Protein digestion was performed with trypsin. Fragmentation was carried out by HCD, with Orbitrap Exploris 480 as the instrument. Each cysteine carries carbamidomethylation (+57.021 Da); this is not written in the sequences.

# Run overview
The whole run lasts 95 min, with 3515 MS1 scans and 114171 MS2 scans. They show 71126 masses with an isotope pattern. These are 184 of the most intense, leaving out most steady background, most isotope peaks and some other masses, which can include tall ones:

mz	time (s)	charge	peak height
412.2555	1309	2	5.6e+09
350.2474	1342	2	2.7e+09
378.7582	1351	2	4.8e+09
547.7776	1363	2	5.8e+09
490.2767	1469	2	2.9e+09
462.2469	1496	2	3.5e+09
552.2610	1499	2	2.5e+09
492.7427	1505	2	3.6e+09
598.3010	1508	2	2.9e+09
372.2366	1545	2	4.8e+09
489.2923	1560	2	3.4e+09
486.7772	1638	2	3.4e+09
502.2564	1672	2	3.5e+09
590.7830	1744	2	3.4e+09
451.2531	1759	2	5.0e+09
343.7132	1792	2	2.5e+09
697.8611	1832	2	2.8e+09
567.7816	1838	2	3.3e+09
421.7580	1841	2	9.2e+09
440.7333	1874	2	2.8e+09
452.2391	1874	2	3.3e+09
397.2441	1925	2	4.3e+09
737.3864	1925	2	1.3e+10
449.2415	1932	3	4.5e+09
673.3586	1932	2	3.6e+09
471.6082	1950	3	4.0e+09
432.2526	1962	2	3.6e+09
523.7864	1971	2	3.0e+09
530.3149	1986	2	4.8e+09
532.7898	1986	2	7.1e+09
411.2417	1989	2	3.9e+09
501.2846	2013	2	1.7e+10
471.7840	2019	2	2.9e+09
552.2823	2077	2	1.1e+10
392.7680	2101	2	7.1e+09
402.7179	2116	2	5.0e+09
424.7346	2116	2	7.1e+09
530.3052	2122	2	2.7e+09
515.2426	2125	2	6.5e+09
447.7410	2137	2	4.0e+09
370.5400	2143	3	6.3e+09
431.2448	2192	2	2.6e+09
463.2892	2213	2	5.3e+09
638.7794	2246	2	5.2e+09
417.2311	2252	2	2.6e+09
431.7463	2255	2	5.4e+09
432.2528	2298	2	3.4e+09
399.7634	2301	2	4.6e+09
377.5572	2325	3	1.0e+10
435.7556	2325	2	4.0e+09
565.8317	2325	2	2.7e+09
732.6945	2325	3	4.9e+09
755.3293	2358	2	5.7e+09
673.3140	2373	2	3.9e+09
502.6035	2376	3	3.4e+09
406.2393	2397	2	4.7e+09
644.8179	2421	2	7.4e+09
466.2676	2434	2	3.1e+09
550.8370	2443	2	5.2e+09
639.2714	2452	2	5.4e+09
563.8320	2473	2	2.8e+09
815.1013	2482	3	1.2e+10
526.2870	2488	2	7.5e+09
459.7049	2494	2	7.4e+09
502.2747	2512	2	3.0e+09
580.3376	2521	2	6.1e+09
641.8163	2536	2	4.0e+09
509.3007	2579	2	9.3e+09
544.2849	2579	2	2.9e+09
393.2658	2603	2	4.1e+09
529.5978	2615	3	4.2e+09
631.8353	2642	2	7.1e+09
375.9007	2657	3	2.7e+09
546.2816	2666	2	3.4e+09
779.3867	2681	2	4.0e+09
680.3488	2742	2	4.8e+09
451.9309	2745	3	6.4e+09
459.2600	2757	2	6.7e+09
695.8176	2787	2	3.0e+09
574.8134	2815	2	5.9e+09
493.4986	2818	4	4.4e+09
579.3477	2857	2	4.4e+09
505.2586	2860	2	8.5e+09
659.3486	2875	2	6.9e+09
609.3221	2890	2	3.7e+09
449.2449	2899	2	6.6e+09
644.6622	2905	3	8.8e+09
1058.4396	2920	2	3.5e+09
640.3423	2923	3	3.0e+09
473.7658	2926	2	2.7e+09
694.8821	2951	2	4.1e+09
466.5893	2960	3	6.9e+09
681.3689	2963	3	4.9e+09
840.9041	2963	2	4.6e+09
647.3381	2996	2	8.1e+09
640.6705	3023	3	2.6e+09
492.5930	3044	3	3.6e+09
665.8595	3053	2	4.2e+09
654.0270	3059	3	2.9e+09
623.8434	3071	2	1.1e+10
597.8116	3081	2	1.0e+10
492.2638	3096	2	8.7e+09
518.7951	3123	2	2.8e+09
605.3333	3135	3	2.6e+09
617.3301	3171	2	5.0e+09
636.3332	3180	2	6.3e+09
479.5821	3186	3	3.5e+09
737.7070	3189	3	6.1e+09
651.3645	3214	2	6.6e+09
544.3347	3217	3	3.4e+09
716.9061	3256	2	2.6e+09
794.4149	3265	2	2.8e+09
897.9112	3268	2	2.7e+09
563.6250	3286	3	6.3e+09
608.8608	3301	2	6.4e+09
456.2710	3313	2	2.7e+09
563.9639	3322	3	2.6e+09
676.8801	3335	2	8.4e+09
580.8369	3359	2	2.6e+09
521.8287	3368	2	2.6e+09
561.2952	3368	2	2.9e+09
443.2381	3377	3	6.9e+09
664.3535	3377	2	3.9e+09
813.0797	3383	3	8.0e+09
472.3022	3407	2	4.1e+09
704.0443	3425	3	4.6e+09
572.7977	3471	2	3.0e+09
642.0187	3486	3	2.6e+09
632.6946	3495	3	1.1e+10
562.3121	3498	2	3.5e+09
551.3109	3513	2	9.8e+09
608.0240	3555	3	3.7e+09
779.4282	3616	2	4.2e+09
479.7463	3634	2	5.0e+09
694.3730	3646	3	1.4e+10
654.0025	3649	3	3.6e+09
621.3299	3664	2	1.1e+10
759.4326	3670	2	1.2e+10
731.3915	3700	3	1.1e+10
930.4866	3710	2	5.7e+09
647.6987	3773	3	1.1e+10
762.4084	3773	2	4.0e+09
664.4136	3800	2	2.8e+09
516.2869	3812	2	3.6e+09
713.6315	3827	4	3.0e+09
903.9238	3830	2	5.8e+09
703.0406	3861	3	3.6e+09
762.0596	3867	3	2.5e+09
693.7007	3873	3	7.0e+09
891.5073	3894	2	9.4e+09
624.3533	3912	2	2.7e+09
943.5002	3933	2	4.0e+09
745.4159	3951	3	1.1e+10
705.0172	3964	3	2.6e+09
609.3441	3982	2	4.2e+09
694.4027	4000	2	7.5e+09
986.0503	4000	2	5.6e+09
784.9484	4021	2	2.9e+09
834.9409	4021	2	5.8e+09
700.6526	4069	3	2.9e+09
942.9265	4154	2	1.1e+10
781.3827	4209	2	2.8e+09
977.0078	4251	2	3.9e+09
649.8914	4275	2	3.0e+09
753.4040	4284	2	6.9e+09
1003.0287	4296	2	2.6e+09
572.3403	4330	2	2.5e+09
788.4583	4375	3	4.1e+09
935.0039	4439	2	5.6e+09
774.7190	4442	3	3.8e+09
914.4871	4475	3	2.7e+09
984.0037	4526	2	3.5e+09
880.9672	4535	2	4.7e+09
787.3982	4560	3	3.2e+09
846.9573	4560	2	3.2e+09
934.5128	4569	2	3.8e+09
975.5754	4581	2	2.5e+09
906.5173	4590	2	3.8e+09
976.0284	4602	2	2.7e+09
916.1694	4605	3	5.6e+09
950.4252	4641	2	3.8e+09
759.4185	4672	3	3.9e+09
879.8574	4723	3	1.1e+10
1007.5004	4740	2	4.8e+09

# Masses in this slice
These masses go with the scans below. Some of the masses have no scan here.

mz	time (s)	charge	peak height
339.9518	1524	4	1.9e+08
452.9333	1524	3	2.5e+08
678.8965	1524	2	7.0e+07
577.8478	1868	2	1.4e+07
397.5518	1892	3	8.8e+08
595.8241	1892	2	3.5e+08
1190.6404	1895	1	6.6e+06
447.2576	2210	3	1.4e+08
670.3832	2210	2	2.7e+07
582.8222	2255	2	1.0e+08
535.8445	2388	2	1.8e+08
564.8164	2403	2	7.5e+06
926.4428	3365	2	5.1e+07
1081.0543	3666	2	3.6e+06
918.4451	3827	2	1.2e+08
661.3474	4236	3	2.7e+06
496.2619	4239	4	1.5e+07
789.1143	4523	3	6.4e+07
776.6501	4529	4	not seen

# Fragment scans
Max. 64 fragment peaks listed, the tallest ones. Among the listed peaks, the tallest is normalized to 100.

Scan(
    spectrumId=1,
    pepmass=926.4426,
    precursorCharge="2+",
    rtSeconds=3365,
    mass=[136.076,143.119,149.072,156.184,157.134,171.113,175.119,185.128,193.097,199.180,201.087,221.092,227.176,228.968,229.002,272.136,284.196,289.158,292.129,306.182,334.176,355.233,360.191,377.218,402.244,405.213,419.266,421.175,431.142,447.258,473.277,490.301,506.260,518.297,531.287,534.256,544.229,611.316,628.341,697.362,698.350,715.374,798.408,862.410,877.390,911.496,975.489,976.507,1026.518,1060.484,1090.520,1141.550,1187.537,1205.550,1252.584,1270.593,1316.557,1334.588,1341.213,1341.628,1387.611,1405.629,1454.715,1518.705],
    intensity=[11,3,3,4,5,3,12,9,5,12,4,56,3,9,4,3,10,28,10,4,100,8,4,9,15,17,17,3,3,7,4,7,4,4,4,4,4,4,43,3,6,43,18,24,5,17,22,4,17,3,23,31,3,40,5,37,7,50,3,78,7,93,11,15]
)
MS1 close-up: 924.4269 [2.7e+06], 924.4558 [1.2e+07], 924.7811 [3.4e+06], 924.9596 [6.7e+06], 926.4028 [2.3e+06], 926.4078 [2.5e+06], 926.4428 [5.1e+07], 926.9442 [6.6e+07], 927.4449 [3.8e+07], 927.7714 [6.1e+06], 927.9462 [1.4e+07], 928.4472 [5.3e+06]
Interpretation: YGLIAEDDLM(+15.99)SPEINR
Probability correct: 99%
Fragment matches: Imm-Y (136.076), GL-CO internal (143.119), IA-CO internal (157.134), GL internal (171.113), y_1 (175.119), IA internal (185.128), a_2 (193.097), LI-CO internal (199.180), AE internal (201.087), b_2 (221.092), LI internal (227.176), y_2-NH3 (272.136), GLI internal (284.196), y_2 (289.158), a_3 (306.182), b_3 (334.176), GLIA internal (355.233), y_3 (402.244), a_4 (419.266), AEDD internal (431.142), b_4 (447.258), a_5 (490.301), b_5 (518.297), y_4 (531.287), y_5-NH3 (611.316), y_5 (628.341), y_6-H2O (697.362), y_6-NH3 (698.350), y_6 (715.374), y_7-CH4SO (798.408), y_7 (862.410), b_8 (877.390), y_8-CH4SO (911.496), y_8 (975.489), y_9-CH4SO (1026.518), y_9 (1090.520), y_10-CH4SO (1141.550), y_10-H2O (1187.537), y_10 (1205.550), y_11-CH4SO (1270.593), y_11 (1334.588), y_12-CH4SO (1341.628), y_12-H2O (1387.611), y_12 (1405.629), y_13-CH4SO (1454.715), y_13 (1518.705)

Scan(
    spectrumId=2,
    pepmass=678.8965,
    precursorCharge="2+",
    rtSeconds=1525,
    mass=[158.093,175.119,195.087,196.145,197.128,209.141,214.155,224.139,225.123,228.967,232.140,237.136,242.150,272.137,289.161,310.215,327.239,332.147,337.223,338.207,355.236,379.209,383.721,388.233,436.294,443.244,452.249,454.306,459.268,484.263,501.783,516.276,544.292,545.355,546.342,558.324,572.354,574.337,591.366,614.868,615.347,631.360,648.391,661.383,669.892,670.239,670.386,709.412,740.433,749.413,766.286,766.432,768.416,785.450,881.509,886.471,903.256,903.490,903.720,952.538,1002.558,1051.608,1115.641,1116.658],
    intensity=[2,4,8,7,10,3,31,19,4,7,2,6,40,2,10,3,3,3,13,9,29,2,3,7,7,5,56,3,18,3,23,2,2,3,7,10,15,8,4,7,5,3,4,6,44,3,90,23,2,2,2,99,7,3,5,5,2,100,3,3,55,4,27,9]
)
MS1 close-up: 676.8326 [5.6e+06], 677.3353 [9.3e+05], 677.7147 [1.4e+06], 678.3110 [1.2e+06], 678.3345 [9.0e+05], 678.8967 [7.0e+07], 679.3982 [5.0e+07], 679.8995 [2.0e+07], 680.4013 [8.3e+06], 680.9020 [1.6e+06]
Interpretation: QLIVHGHIAVGGR
Probability correct: 99%
Fragment matches: y_1-NH3 (158.093), y_1 (175.119), HG internal (195.087), VH-CO internal (209.141), a_2 (214.155), b_2-H2O (224.139), b_2-NH3 (225.123), y_2 (232.140), VH internal (237.136), b_2 (242.150), y_3-NH3 (272.137), y_3 (289.161), a_3 (327.239), HGH internal (332.147), b_3-H2O (337.223), b_3-NH3 (338.207), b_3 (355.236), GHIA internal (379.209), y_8++ (383.721), y_4 (388.233), b_4-H2O (436.294), y_9++ (452.249), b_4 (454.306), y_5 (459.268), y_10++ (501.783), y_11++ (558.324), y_6 (572.354), b_5-NH3 (574.337), b_5 (591.366), y_12++ (614.868), b_6-NH3 (631.360), b_6 (648.391), precursor-H2O++ (669.892), precursor-NH3++ (670.386), y_7 (709.412), y_8-NH3 (749.413), y_8 (766.432), b_7-NH3 (768.416), b_7 (785.450), b_8-NH3 (881.509), y_9-NH3 (886.471), y_9 (903.490), b_9-NH3 (952.538), y_10 (1002.558), b_10-NH3 (1051.608), y_11 (1115.641)

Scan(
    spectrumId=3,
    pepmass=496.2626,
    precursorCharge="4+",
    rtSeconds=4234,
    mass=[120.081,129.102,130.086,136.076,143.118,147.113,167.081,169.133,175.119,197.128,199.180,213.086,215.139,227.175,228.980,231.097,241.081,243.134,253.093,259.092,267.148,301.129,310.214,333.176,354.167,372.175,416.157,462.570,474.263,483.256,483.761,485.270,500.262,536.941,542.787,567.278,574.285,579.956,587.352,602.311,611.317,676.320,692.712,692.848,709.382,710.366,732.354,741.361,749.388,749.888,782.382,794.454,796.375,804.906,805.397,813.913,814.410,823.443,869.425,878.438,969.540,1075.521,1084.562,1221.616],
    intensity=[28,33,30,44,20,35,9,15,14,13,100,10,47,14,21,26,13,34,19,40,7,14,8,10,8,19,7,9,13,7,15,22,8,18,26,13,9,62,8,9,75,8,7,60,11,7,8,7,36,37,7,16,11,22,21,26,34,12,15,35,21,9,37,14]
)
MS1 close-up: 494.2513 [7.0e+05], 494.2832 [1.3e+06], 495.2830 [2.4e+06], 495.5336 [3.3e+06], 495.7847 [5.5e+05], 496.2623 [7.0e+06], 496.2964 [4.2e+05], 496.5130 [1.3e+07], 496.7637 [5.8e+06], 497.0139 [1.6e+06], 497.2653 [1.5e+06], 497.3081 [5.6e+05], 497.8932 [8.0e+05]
Interpretation: IIEELYHDFLK(+14.02)SFGEK
Probability correct: 90%
Fragment matches: Imm-F (120.081), y_1-H2O (129.102), y_1-NH3 (130.086), Imm-Y (136.076), y_1 (147.113), a_2 (199.180), IE-CO internal (215.139), b_2 (227.175), EE-CO internal (231.097), EE-H2O internal (241.081), IE internal (243.134), HD internal (253.093), EE internal (259.092), YH internal (301.129), y_3 (333.176), IEE-H2O internal (354.167), IEE internal (372.175), YHD internal (416.157), y_9++ (542.787), y_5 (567.278), y_10-H2O++ (602.311), y_10++ (611.317), y_11++ (692.848), y_6 (709.382), y_12++ (749.388), y_12++ isotope (749.888), y_13-H2O++ (804.906), y_13-NH3++ (805.397), y_13++ (813.913), y_13++ isotope (814.410), y_14-H2O++ (869.425), y_14++ (878.438), y_8 (969.540), y_9 (1084.562), y_10 (1221.616)

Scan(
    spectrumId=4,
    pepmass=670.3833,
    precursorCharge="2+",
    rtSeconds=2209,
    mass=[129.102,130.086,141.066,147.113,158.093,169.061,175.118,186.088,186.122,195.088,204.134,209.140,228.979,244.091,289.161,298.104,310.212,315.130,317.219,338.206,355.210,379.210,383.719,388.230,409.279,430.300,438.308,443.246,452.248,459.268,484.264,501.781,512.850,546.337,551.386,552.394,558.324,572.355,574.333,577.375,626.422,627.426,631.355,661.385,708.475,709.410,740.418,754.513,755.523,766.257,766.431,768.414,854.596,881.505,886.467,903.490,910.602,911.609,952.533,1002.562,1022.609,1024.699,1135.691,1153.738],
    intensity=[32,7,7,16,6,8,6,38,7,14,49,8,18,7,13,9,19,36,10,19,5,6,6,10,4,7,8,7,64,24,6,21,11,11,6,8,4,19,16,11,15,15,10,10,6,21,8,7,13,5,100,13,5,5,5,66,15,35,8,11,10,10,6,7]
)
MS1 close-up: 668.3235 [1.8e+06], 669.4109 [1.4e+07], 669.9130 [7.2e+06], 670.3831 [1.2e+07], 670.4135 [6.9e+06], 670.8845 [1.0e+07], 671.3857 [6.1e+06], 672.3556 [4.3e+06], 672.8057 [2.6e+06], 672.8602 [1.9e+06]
Against scan 2, the neutral mass is about 17.03 Da lighter. Shared peaks include scan 2's y_7, y_8, y_8++, y_9, y_9++, y_10, y_10++ and y_11++. Shifted by that mass: that scan's b_3 to 338.206, b_5 to 574.333, b_6 to 631.355, b_7 to 768.414.
Interpretation: (-17.03)-QLIVHGHIAVGGR
Probability correct: 99%
Fragment matches: y_1-NH3 (158.093), y_1 (175.118), HG internal (195.088), y_3 (289.161), a_3 (310.212), b_3 (338.206), y_7++ (355.210), GHIA internal (379.210), y_8++ (383.719), y_4 (388.230), y_9++ (452.248), y_5 (459.268), y_10++ (501.781), a_5 (546.337), y_11++ (558.324), y_6 (572.355), b_5 (574.333), b_6 (631.355), y_7 (709.410), a_7 (740.418), y_8 (766.431), b_7 (768.414), b_8 (881.505), y_9-NH3 (886.467), y_9 (903.490), b_9 (952.533), y_10 (1002.562)
Probable co-eluting peptide: ANELGVKPVLIGK/2 at m/z 669.41, with y_1 (147.113), b_2 (186.088), y_2 (204.134), b_3 (315.130), y_3 (317.219), y_4 (430.300), y_6 (626.422), y_7 (754.513), y_9 (910.602)

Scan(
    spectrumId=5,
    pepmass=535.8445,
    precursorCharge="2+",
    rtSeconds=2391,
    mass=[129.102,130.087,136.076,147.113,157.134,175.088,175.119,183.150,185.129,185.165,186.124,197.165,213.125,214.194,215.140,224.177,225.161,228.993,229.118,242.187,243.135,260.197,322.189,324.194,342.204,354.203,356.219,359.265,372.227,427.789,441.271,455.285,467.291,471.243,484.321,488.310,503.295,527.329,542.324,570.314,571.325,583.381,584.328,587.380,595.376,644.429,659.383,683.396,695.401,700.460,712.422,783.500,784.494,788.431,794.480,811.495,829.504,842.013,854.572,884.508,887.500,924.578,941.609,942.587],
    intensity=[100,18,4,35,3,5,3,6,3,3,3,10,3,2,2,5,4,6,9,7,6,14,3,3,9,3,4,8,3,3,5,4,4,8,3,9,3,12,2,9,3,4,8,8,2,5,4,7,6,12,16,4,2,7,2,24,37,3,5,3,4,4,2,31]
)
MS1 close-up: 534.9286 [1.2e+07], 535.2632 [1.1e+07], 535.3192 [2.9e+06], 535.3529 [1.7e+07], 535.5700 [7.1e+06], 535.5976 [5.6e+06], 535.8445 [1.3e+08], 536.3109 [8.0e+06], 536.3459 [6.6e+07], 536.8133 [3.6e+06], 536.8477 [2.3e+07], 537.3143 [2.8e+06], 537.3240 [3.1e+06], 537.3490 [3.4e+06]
Interpretation: KLELVEVIK
Probability correct: 99%
Fragment matches: y_1-H2O (129.102), y_1-NH3 (130.087), y_1 (147.113), a_2 (214.194), LE-CO internal (215.140), b_2-H2O (224.177), b_2-NH3 (225.161), VE internal (229.118), b_2 (242.187), LE internal (243.135), y_2 (260.197), ELV-H2O internal (324.194), ELV internal (342.204), b_3-NH3 (354.203), LEL internal (356.219), y_3 (359.265), LVEV internal (441.271), LELV internal (455.285), b_4-NH3 (467.291), ELVE internal (471.243), b_4 (484.321), y_4 (488.310), precursor-NH3++ (527.329), b_5 (583.381), y_5 (587.380), b_6-NH3 (695.401), y_6 (700.460), b_6 (712.422), a_7 (783.500), b_7-NH3 (794.480), b_7 (811.495), y_7 (829.504), b_8 (924.578), y_8 (942.587)

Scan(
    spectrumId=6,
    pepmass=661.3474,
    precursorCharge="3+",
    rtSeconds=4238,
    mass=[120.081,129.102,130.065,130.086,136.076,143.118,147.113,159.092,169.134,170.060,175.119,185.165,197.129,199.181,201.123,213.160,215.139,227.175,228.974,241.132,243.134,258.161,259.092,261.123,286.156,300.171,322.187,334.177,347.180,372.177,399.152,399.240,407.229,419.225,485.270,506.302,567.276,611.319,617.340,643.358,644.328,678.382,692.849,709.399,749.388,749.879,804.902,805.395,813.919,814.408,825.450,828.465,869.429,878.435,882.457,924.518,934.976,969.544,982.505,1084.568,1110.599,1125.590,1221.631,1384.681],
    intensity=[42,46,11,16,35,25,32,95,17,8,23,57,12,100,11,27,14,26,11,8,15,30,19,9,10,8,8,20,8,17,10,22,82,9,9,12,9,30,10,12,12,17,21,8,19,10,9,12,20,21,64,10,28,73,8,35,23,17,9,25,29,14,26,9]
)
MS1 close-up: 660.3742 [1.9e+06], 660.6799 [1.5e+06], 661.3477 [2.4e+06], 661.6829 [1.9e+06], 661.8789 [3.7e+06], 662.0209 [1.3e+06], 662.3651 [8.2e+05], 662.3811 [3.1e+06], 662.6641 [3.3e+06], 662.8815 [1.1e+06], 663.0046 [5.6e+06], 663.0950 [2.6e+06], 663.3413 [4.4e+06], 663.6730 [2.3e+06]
The same neutral mass as scan 3, at another charge and at about the same time. Shared peaks include that scan's y_8, y_9, y_10, y_10++, y_11++, y_12++, y_13++ and y_14++.
Interpretation: IIEELYHDFLK(+14.02)SFGEK
Probability correct: 85%
Other contenders: anything else - 15%
Fragment matches: Imm-F (120.081), y_1-H2O (129.102), y_1-NH3 (130.086), Imm-Y (136.076), y_1 (147.113), a_2 (199.181), b_2 (227.175), IEE internal (372.177), y_5 (567.276), y_10++ (611.319), y_11++ (692.849), y_12++ (749.388), y_13-H2O++ (804.902), y_13-NH3++ (805.395), y_13++ (813.919), y_14-H2O++ (869.429), y_14++ (878.435), y_15++ (934.976), y_8 (969.544), y_9 (1084.568), y_10 (1221.631), y_11 (1384.681)

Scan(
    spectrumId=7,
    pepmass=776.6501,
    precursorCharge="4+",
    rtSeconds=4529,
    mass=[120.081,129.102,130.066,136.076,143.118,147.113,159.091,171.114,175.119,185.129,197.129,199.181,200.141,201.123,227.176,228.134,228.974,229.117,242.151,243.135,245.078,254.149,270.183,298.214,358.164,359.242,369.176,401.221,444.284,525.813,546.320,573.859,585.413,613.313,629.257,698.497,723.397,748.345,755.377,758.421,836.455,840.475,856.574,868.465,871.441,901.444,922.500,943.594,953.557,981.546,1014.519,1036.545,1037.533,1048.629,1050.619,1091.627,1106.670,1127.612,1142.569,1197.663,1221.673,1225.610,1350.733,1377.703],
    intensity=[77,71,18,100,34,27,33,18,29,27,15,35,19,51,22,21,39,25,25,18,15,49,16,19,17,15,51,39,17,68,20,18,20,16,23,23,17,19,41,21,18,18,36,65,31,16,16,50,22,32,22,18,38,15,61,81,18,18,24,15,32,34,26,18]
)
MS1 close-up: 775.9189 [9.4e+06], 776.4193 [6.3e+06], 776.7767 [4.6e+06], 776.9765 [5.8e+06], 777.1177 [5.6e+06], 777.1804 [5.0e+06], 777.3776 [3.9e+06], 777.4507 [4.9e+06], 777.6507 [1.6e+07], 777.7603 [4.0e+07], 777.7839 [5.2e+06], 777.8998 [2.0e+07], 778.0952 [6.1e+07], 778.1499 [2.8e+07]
Interpretation: no peptide assigned

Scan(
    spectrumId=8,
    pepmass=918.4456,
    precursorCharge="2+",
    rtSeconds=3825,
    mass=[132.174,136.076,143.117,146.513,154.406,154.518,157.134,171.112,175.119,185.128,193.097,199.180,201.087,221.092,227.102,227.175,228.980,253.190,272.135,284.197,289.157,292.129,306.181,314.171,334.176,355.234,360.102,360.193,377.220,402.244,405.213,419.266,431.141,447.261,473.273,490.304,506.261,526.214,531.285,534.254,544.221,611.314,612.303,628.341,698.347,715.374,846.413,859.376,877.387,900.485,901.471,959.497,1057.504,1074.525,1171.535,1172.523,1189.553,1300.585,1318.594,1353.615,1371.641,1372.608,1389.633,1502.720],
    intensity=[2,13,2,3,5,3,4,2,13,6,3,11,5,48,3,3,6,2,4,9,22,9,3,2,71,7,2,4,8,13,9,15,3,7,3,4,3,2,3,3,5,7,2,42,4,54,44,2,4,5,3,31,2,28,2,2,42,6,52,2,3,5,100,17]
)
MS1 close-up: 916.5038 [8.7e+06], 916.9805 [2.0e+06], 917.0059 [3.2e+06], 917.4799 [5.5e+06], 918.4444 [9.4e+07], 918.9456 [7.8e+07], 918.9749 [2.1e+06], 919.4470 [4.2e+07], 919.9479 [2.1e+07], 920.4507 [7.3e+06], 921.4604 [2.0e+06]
Against scan 1, this peptide measures about 15.99 Da lighter. Shared peaks include that scan's b_3, b_4, b_8, y_1, y_3, y_4, y_5 and y_6. Shifted by that mass: scan 1's y_7 to 846.413, y_8 to 959.497, y_9 to 1074.525, y_10 to 1189.553, y_11 to 1318.594.
Interpretation: YGLIAEDDLMSPEINR
Probability correct: 99%
Fragment matches: Imm-Y (136.076), GL-CO internal (143.117), IA-CO internal (157.134), GL internal (171.112), y_1 (175.119), IA internal (185.128), a_2 (193.097), LI-CO internal (199.180), AE internal (201.087), b_2 (221.092), PE internal (227.102), LI internal (227.175), y_2-NH3 (272.135), GLI internal (284.197), a_3 (306.181), IAE internal (314.171), b_3 (334.176), GLIA internal (355.234), EDD internal (360.102), y_3 (402.244), a_4 (419.266), AEDD internal (431.141), b_4 (447.261), y_4 (531.285), y_5-NH3 (611.314), y_5 (628.341), y_6-NH3 (698.347), y_6 (715.374), y_7 (846.413), b_8-H2O (859.376), b_8 (877.387), y_8 (959.497), y_9-NH3 (1057.504), y_9 (1074.525), y_10-H2O (1171.535), y_10-NH3 (1172.523), y_10 (1189.553), y_11-H2O (1300.585), y_11 (1318.594), y_12-NH3 (1372.608), y_12 (1389.633), y_13 (1502.720)

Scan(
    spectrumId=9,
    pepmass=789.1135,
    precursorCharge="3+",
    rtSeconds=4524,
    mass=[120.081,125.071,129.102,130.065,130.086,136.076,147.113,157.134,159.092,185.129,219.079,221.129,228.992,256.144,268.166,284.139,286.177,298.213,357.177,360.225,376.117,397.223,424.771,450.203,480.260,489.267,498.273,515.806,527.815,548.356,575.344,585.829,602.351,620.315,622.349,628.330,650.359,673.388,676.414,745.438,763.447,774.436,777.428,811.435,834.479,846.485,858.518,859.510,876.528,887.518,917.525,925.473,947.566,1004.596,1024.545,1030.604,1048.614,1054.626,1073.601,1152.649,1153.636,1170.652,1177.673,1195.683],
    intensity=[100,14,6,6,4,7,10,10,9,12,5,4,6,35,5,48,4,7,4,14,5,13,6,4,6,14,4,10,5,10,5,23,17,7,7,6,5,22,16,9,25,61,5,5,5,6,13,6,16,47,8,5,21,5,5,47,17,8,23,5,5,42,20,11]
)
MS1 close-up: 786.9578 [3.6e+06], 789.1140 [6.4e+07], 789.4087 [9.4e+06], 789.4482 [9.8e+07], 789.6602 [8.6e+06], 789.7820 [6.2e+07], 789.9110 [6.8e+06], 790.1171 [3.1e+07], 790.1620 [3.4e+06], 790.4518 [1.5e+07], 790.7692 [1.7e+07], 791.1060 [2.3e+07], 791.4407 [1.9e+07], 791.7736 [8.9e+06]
Interpretation: IALIHQSIATFPWLTALENVK
Probability correct: 99%
Fragment matches: Imm-F (120.081), y_1-H2O (129.102), y_1-NH3 (130.086), y_1 (147.113), a_2 (157.134), Imm-W (159.092), b_2 (185.129), PW-CO internal (256.144), IAT-H2O internal (268.166), PW internal (284.139), IAT internal (286.177), b_3 (298.213), LEN internal (357.177), y_3 (360.225), PWL internal (397.223), y_4 (489.267), PWLT internal (498.273), b_10-H2O++ (515.806), b_5 (548.356), y_10++ (585.829), y_5 (602.351), y_11-H2O++ (650.359), y_6 (673.388), b_6 (676.414), b_7-H2O (745.438), b_7 (763.447), y_7 (774.436), b_8-H2O (858.518), b_8-NH3 (859.510), b_8 (876.528), y_8 (887.518), b_9 (947.566), b_10-H2O (1030.604), b_10 (1048.614), y_9 (1073.601), y_10-H2O (1152.649), y_10-NH3 (1153.636), y_10 (1170.652), b_11-H2O (1177.673), b_11 (1195.683)

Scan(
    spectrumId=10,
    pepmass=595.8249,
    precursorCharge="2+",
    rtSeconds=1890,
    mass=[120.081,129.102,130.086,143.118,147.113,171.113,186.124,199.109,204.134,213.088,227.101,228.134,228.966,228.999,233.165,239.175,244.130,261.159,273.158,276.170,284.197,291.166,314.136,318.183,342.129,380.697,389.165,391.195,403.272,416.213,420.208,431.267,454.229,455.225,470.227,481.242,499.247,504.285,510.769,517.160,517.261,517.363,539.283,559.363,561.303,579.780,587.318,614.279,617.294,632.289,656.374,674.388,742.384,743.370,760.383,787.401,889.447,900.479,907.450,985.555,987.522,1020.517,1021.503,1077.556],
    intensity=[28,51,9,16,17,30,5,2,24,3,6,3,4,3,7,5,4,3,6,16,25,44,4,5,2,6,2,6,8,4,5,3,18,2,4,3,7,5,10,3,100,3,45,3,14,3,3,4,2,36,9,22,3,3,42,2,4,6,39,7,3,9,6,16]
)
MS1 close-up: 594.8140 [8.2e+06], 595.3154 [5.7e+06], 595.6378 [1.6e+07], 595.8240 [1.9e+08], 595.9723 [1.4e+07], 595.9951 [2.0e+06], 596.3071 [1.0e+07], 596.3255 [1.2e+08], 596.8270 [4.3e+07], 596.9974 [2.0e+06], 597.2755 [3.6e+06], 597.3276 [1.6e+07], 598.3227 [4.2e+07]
Interpretation: IGLFKDPESGK
Probability correct: 99%
Fragment matches: Imm-F (120.081), y_1-H2O (129.102), y_1-NH3 (130.086), a_2 (143.118), y_1 (147.113), b_2 (171.113), y_2-H2O (186.124), PE-CO internal (199.109), y_2 (204.134), DP internal (213.088), PE internal (227.101), LF-CO internal (233.165), KD internal (244.130), LF internal (261.159), y_3-H2O (273.158), FK internal (276.170), b_3 (284.197), y_3 (291.166), PES internal (314.136), GLF internal (318.183), DPE internal (342.129), y_7++ (380.697), FKD internal (391.195), a_4 (403.272), y_4 (420.208), b_4 (431.267), y_8++ (454.229), KDPE internal (470.227), y_5-H2O (499.247), LFKD internal (504.285), y_9++ (510.769), y_5 (517.261), y_10++ (539.283), b_5 (559.363), y_6-H2O (614.279), y_6 (632.289), b_6-H2O (656.374), b_6 (674.388), y_7 (760.383), y_8-H2O (889.447), b_8 (900.479), y_8 (907.450), b_9 (987.522), y_10 (1077.556)

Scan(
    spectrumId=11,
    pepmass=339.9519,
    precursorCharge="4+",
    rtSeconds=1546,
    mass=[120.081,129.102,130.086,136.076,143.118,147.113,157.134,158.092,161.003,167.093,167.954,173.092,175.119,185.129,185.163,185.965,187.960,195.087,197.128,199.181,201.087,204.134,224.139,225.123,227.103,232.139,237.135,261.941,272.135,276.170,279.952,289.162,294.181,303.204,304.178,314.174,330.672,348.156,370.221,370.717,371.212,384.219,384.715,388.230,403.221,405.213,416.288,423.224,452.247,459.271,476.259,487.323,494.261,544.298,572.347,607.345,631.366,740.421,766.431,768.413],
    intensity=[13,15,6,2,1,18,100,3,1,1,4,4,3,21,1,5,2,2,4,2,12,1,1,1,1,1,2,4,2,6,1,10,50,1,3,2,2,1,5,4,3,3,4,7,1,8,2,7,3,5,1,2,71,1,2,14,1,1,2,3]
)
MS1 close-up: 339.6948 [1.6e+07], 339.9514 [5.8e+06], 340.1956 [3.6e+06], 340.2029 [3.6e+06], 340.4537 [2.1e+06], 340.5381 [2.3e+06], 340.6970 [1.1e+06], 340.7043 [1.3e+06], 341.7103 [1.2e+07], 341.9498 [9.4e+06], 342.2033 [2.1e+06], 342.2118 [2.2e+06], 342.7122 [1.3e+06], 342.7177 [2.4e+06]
Same neutral mass as scan 2, in a different charge state and at about the same time. Shared peaks include that scan's y_1, y_2, y_3, y_4, y_5, y_6, y_8 and y_9++.
Interpretation: QLIVHGHIAVGGR
Probability correct: 90%
Fragment matches: y_1-NH3 (158.092), y_1 (175.119), b_2-H2O (224.139), b_2-NH3 (225.123), y_2 (232.139), y_3-NH3 (272.135), y_3 (289.162), y_4-H2O (370.221), b_7-H2O++ (384.219), b_7-NH3++ (384.715), y_4 (388.230), y_9++ (452.247), y_5 (459.271), y_6 (572.347), y_8 (766.431), b_7-NH3 (768.413)

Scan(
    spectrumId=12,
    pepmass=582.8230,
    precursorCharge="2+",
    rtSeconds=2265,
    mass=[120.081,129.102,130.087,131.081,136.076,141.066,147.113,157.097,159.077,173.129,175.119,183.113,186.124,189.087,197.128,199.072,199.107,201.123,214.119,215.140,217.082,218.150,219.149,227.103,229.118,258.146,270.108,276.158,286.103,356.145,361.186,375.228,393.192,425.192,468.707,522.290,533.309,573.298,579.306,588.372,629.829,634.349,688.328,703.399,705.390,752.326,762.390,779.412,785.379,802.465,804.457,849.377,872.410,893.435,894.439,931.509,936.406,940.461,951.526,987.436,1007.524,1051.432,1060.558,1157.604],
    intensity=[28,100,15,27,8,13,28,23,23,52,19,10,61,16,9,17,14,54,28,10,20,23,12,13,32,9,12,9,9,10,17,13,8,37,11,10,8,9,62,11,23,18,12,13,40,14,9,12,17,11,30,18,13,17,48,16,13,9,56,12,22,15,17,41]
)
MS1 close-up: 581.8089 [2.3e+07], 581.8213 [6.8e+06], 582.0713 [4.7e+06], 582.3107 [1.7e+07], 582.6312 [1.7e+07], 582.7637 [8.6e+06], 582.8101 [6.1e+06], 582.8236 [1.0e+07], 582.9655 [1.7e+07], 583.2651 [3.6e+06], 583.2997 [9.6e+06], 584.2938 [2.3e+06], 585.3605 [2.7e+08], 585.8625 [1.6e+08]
Interpretation: NVFVATGSTLR
Probability correct: 95%
Fragment matches: Imm-F (120.081), y_1 (175.119), a_2 (186.124), b_2 (214.119), b_3 (361.186), y_5 (533.309), y_6 (634.349), y_7 (705.390), y_8 (804.457), y_9 (951.526)

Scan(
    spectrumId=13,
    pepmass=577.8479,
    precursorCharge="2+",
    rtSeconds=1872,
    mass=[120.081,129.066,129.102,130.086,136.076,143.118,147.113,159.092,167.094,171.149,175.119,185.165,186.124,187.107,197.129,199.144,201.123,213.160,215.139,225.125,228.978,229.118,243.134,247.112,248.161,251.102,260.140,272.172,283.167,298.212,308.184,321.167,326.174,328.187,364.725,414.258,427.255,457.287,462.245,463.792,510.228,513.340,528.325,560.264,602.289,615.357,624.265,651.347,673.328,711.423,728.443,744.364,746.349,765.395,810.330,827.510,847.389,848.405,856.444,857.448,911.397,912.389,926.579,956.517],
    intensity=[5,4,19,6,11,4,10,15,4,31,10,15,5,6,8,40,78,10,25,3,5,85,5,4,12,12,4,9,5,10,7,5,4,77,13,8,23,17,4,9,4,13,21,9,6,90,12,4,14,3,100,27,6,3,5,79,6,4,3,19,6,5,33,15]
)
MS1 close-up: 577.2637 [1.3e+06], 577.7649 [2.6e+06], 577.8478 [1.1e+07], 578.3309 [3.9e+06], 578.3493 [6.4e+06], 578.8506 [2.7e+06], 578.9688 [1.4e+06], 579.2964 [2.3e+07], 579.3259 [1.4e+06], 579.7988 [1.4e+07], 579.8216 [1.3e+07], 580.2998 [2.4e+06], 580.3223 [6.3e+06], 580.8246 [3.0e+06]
Interpretation: DIVVISAGKPR
Probability correct: 99%
Fragment matches: AG internal (129.066), VV-CO internal (171.149), y_1 (175.119), IV-CO internal (185.165), GK internal (186.124), VV internal (199.144), a_2 (201.123), IV internal (213.160), b_2 (229.118), y_2 (272.172), y_6++ (308.184), b_3 (328.187), y_7++ (364.725), y_8++ (414.258), b_4 (427.255), y_4 (457.287), y_9++ (463.792), y_5 (528.325), y_6 (615.357), y_7 (728.443), y_8 (827.510), y_9 (926.579)

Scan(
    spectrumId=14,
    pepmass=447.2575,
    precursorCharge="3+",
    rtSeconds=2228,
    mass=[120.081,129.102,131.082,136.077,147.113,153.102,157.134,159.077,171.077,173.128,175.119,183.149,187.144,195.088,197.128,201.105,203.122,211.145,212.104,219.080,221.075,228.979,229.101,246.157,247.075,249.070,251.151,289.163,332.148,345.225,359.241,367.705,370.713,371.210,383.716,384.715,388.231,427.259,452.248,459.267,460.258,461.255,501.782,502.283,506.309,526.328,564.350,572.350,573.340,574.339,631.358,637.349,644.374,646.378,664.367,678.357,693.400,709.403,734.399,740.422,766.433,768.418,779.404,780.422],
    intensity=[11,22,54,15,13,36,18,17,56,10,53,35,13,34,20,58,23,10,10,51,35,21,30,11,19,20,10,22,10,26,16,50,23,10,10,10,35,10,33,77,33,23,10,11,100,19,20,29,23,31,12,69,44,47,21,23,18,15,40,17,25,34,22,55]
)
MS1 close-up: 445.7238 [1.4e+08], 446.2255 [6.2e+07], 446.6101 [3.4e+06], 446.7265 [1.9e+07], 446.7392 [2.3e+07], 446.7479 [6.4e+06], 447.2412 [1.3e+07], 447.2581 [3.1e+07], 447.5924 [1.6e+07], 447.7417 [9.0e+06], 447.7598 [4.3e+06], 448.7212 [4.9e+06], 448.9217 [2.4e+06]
The same neutral mass as scan 4, at another charge and at about the same time. Recurring here: scan 4's y_4, y_5, y_6, y_7, y_8, y_8++, y_9++ and y_10++.
Interpretation: (-17.03)-QLIVHGHIAVGGR
Probability correct: 99%
Fragment matches: y_1 (175.119), a_2 (197.128), y_3 (289.163), HGH internal (332.148), y_4-NH3 (371.210), y_8++ (383.716), b_7++ (384.715), y_4 (388.231), y_9++ (452.248), y_5 (459.267), y_10++ (501.782), y_10++ isotope (502.283), y_6 (572.350), b_5 (574.339), b_6 (631.358), y_7 (709.403), a_7 (740.422), y_8 (766.433), b_7 (768.418)

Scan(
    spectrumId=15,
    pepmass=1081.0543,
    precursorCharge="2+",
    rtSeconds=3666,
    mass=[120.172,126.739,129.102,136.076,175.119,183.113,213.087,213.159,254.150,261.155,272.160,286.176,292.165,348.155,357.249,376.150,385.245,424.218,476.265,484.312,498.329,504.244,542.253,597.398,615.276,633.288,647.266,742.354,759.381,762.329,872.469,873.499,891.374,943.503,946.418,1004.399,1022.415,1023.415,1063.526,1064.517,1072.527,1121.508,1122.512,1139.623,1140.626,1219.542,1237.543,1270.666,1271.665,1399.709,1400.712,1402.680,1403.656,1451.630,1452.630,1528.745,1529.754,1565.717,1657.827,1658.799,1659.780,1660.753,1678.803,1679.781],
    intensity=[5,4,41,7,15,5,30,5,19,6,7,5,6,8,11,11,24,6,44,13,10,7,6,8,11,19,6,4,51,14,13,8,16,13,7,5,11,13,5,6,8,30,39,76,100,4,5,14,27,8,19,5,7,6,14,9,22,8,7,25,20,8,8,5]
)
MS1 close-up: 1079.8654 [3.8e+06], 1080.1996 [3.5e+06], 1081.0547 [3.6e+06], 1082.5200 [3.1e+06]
Interpretation: VTAIVLINTDPGGEEEVYNK
Probability correct: 90%
Fragment matches: y_1-H2O (129.102), Imm-Y (136.076), b_2-H2O (183.113), b_3-H2O (254.150), y_2 (261.155), b_3 (272.160), a_4 (357.249), b_4 (385.245), y_3 (424.218), b_5 (484.312), b_6 (597.398), y_10 (1121.508), y_10 isotope (1122.512), y_13 (1451.630), y_15-H2O (1659.780), y_15-NH3 (1660.753)

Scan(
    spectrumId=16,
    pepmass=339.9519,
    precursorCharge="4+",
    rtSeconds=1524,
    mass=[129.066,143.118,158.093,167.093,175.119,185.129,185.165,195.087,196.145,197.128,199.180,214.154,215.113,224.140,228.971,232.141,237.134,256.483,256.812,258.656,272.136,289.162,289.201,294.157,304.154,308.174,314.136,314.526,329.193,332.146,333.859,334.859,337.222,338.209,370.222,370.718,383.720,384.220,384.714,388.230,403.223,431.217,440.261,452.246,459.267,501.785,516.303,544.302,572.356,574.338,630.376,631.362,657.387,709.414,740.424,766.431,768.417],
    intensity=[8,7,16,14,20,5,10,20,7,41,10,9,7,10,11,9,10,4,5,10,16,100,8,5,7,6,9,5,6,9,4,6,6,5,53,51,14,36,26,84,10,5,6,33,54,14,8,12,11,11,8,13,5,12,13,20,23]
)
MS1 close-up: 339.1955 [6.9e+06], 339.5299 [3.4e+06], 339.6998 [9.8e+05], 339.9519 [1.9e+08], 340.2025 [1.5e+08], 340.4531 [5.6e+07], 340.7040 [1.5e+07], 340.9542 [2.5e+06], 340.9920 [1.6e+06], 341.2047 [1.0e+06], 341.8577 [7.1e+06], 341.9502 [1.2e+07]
Same precursor as scan 11 and at about the same time. Recurring here: that scan's y_1, y_2, y_3, y_4, y_5, y_6, y_8 and y_9++.
Interpretation: QLIVHGHIAVGGR
Probability correct: 99%
Fragment matches: y_1-NH3 (158.093), HG-CO internal (167.093), y_1 (175.119), IA internal (185.129), HG internal (195.087), a_2 (214.154), y_2-NH3 (215.113), b_2-H2O (224.140), y_2 (232.141), VH internal (237.134), y_3-NH3 (272.136), y_3 (289.162), VHG internal (294.157), GHI internal (308.174), HGH internal (332.146), y_10+++ (334.859), b_3-H2O (337.222), b_3-NH3 (338.209), y_4-H2O (370.222), y_8++ (383.720), b_7-H2O++ (384.220), b_7-NH3++ (384.714), y_4 (388.230), VHGH internal (431.217), y_9++ (452.246), y_5 (459.267), y_10++ (501.785), y_6 (572.356), b_5-NH3 (574.338), b_6-H2O (630.376), b_6-NH3 (631.362), y_7 (709.414), y_8 (766.431), b_7-NH3 (768.417)

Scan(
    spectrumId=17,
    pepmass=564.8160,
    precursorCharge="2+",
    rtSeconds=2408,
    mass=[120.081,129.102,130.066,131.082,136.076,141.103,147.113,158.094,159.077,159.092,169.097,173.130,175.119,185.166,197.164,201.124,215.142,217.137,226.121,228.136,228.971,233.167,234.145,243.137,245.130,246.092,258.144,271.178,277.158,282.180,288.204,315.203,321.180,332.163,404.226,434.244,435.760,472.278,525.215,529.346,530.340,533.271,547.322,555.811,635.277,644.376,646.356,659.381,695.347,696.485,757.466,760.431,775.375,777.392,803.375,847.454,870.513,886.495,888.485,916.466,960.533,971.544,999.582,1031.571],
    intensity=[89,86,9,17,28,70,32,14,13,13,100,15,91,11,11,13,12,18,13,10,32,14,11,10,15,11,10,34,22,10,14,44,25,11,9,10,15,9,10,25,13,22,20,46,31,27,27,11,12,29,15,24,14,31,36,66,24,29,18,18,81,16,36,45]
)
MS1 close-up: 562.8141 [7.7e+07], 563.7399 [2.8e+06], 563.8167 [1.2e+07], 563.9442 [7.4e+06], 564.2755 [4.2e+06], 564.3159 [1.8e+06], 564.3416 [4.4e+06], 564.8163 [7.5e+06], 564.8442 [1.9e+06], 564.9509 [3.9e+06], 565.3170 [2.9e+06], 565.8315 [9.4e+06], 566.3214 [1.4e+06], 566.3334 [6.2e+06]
Interpretation: PALSTEEIIR
Probability correct: 99%
Fragment matches: a_2 (141.103), y_1-NH3 (158.094), b_2 (169.097), y_1 (175.119), y_2-NH3 (271.178), b_3 (282.180), y_2 (288.204), y_5-H2O++ (321.180), y_4 (530.340), precursor-H2O++ (555.811), y_5 (659.381), y_6 (760.431), y_7 (847.454), y_8 (960.533), y_9 (1031.571)

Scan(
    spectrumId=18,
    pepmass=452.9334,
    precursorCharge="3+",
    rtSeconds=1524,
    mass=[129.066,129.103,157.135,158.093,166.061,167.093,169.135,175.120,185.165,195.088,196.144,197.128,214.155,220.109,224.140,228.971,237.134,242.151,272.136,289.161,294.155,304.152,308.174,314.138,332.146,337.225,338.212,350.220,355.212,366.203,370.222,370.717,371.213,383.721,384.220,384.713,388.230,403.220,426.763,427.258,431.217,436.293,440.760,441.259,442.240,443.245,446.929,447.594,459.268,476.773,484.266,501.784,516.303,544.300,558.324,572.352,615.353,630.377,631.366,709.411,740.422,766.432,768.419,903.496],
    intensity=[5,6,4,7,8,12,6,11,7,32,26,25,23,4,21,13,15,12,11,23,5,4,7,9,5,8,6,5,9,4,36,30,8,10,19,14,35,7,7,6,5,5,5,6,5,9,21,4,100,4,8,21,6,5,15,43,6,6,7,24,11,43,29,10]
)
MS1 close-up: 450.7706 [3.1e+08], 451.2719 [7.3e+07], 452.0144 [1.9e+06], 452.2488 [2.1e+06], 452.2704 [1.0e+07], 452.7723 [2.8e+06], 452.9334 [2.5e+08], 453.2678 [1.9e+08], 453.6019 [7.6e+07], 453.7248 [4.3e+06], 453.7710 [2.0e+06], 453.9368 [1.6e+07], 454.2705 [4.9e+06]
Same neutral mass as scan 2, at another charge and at about the same time. The peaks in common include scan 2's y_5, y_6, y_7, y_8, y_8++, y_9, y_10++ and y_11++.
Interpretation: QLIVHGHIAVGGR
Probability correct: 99%
Fragment matches: y_1-NH3 (158.093), HG-CO internal (167.093), y_1 (175.120), HG internal (195.088), a_2 (214.155), b_2-H2O (224.140), VH internal (237.134), b_2 (242.151), y_3-NH3 (272.136), y_3 (289.161), VHG internal (294.155), GHI internal (308.174), HGH internal (332.146), b_3-H2O (337.225), b_3-NH3 (338.212), IVH internal (350.220), y_7++ (355.212), y_4-H2O (370.222), y_8++ (383.721), b_7-H2O++ (384.220), b_7-NH3++ (384.713), y_4 (388.230), VHGH internal (431.217), b_4-H2O (436.293), b_8-H2O++ (440.760), b_8-NH3++ (441.259), y_5-NH3 (442.240), precursor-H2O+++ (446.929), y_5 (459.268), b_9-NH3++ (476.773), y_10++ (501.784), y_11++ (558.324), y_6 (572.352), b_6-H2O (630.377), b_6-NH3 (631.366), y_7 (709.411), y_8 (766.432), b_7-NH3 (768.419), y_9 (903.496)

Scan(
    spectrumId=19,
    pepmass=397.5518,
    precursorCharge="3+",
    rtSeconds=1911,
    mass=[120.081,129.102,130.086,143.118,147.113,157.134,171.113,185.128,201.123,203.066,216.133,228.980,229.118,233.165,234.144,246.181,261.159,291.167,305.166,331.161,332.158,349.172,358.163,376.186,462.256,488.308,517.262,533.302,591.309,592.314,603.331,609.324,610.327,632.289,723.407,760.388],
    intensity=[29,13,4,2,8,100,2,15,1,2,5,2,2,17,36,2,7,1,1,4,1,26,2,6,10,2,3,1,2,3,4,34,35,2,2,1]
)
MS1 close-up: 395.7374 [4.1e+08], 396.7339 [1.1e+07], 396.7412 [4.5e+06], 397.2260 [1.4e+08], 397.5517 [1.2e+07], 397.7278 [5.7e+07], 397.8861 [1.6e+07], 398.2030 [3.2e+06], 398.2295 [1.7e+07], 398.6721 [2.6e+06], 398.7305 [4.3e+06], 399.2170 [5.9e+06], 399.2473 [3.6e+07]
Same neutral mass as scan 10, in a different charge state and at about the same time. Recurring here: scan 10's b_2, y_1, y_3, y_5, y_6 and y_7.
Interpretation: IGLFKDPESGK
Probability correct: 90%
Fragment matches: Imm-F (120.081), y_1-H2O (129.102), y_1-NH3 (130.086), a_2 (143.118), y_1 (147.113), b_2 (171.113), y_3 (291.167), y_5 (517.262), y_6 (632.289), y_7 (760.388)

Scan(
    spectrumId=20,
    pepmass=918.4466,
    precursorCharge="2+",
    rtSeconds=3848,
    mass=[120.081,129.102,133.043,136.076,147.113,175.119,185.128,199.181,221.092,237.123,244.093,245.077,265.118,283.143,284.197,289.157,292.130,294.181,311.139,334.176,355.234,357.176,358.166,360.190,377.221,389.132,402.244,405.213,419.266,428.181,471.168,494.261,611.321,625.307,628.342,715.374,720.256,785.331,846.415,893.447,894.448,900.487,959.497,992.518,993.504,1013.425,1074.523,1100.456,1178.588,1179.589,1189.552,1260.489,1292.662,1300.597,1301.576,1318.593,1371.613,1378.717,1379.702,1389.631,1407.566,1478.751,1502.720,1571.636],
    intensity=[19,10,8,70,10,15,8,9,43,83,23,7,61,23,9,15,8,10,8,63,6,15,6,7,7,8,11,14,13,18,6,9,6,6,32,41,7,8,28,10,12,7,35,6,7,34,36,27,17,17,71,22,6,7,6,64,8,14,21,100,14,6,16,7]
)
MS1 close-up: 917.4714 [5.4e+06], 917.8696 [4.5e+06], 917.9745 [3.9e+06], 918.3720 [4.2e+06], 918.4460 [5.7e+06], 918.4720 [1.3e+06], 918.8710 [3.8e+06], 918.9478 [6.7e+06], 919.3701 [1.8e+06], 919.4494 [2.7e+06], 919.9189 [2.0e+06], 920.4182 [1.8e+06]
Same precursor as scan 8 and at about the same time. The peaks in common include scan 8's y_6, y_7, y_8, y_9, y_10, y_11, y_12 and y_13.
Interpretation: YGLIAEDDLMSPEINR
Probability correct: 99%
Fragment matches: Imm-Y (136.076), y_1 (175.119), IA internal (185.128), b_2 (221.092), ED internal (245.077), GLI internal (284.197), b_3 (334.176), GLIA internal (355.234), EIN internal (357.176), y_3 (402.244), y_5 (628.342), y_6 (715.374), y_7 (846.415), y_8 (959.497), y_9 (1074.523), y_10 (1189.552), y_11-NH3 (1301.576), y_11 (1318.593), y_12-H2O (1371.613), y_12 (1389.631), y_13 (1502.720)

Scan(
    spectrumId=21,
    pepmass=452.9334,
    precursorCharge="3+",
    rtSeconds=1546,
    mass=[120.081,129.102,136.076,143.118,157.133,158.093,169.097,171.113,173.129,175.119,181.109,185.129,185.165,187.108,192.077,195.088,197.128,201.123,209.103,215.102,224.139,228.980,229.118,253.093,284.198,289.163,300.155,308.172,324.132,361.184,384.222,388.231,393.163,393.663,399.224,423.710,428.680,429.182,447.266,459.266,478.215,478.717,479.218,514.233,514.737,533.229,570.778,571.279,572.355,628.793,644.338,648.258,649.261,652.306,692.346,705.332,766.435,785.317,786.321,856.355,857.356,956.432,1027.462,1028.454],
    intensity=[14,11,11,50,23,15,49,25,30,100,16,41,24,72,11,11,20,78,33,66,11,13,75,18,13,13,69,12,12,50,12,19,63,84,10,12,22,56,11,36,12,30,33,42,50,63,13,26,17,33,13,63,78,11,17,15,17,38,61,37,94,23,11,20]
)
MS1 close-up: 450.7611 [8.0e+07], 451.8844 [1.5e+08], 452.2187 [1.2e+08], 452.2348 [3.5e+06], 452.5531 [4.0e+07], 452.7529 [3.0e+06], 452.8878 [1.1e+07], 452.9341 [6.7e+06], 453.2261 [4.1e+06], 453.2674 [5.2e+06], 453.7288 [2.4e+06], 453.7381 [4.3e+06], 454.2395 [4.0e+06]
The same precursor as scan 18 and at about the same time. The peaks in common include that scan's y_1, y_3, y_4, y_5, y_6 and y_8.
Interpretation: QLIVHGHIAVGGR
Probability correct: 90%
Fragment matches: y_1-NH3 (158.093), y_1 (175.119), b_2-H2O (224.139), y_3 (289.163), b_7-H2O++ (384.222), y_4 (388.231), y_5 (459.266), y_6 (572.355), y_8 (766.435)

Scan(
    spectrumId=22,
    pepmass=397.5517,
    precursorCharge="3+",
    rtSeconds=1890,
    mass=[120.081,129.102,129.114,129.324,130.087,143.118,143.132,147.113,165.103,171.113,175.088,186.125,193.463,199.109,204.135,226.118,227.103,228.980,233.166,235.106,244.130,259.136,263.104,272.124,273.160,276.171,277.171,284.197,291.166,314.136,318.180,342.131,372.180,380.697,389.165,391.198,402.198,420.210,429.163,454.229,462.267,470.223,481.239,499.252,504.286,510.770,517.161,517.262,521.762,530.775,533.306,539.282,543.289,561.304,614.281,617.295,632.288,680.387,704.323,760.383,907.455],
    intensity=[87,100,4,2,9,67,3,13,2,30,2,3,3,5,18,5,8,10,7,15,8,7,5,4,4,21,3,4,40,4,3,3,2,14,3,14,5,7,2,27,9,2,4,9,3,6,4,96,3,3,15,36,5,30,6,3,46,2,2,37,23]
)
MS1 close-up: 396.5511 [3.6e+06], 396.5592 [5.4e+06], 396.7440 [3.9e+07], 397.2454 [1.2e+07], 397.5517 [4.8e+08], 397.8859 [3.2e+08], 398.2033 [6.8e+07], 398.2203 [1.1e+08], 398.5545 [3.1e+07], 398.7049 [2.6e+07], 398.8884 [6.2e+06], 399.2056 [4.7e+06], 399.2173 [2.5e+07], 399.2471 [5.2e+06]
Same precursor as scan 19 and at about the same time. Shared peaks include scan 19's b_2, y_1, y_3, y_5, y_6 and y_7.
Interpretation: IGLFKDPESGK
Probability correct: 99%
Fragment matches: Imm-F (120.081), y_1-H2O (129.102), y_1-NH3 (130.087), a_2 (143.118), y_1 (147.113), b_2 (171.113), y_2-H2O (186.125), PE-CO internal (199.109), y_2 (204.135), PE internal (227.103), KD internal (244.130), y_5++ (259.136), FK internal (276.171), b_3 (284.197), y_3 (291.166), PES internal (314.136), GLF internal (318.180), DPE internal (342.131), y_7-NH3++ (372.180), y_7++ (380.697), FKD internal (391.198), y_4-H2O (402.198), y_4 (420.210), DPES internal (429.163), y_8++ (454.229), KDPE internal (470.223), y_5-H2O (499.252), y_9++ (510.770), y_5 (517.262), y_10-NH3++ (530.775), y_10++ (539.282), y_6-H2O (614.281), y_6 (632.288), y_7 (760.383), y_8 (907.455)

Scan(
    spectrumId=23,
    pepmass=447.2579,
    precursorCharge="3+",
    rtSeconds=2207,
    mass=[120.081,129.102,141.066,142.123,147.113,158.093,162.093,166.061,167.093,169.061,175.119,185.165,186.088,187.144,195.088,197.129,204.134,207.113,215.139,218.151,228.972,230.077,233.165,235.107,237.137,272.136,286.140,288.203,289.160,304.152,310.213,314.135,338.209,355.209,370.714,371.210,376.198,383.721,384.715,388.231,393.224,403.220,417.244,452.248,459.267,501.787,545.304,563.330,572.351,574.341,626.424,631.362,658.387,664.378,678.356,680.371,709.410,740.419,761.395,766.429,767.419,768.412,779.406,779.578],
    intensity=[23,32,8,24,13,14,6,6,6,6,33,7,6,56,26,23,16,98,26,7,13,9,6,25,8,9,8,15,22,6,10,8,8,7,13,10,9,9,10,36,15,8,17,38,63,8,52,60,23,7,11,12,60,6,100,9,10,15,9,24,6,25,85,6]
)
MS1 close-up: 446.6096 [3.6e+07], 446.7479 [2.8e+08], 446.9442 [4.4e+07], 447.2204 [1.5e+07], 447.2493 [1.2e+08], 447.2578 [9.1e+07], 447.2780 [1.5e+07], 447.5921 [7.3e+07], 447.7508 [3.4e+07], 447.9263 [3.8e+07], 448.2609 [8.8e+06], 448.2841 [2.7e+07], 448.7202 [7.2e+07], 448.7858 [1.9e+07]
The same neutral mass as scan 4, in a different charge state and at about the same time. The peaks in common include scan 4's y_5, y_6, y_7, y_7++, y_8, y_8++, y_9++ and y_10++.
Interpretation: (-17.03)-QLIVHGHIAVGGR
Probability correct: 99%
Fragment matches: y_1-NH3 (158.093), y_1 (175.119), a_2 (197.129), b_2-H2O (207.113), y_3-NH3 (272.136), y_3 (289.160), a_3 (310.213), b_3 (338.209), y_7++ (355.209), y_4-NH3 (371.210), b_7-NH3++ (376.198), y_8++ (383.721), b_7++ (384.715), y_4 (388.231), y_9++ (452.248), y_5 (459.267), y_10++ (501.787), y_6 (572.351), b_5 (574.341), b_6 (631.362), y_7 (709.410), a_7 (740.419), y_8 (766.429), b_7 (768.412)

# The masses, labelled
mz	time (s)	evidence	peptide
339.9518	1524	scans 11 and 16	QLIVHGHIAVGGR
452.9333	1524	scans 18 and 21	QLIVHGHIAVGGR
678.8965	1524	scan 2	QLIVHGHIAVGGR
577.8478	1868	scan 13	DIVVISAGKPR
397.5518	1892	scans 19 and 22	IGLFKDPESGK
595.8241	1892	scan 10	IGLFKDPESGK
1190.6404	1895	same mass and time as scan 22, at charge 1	IGLFKDPESGK
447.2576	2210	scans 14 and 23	(-17.03)-QLIVHGHIAVGGR
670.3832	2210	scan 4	(-17.03)-QLIVHGHIAVGGR
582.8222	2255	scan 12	NVFVATGSTLR
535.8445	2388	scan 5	KLELVEVIK
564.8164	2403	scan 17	PALSTEEIIR
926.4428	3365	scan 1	YGLIAEDDLM(+15.99)SPEINR
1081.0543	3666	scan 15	VTAIVLINTDPGGEEEVYNK
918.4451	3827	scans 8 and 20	YGLIAEDDLMSPEINR
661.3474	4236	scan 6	IIEELYHDFLK(+14.02)SFGEK
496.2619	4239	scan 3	IIEELYHDFLK(+14.02)SFGEK
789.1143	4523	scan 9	IALIHQSIATFPWLTALENVK
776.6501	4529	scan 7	no label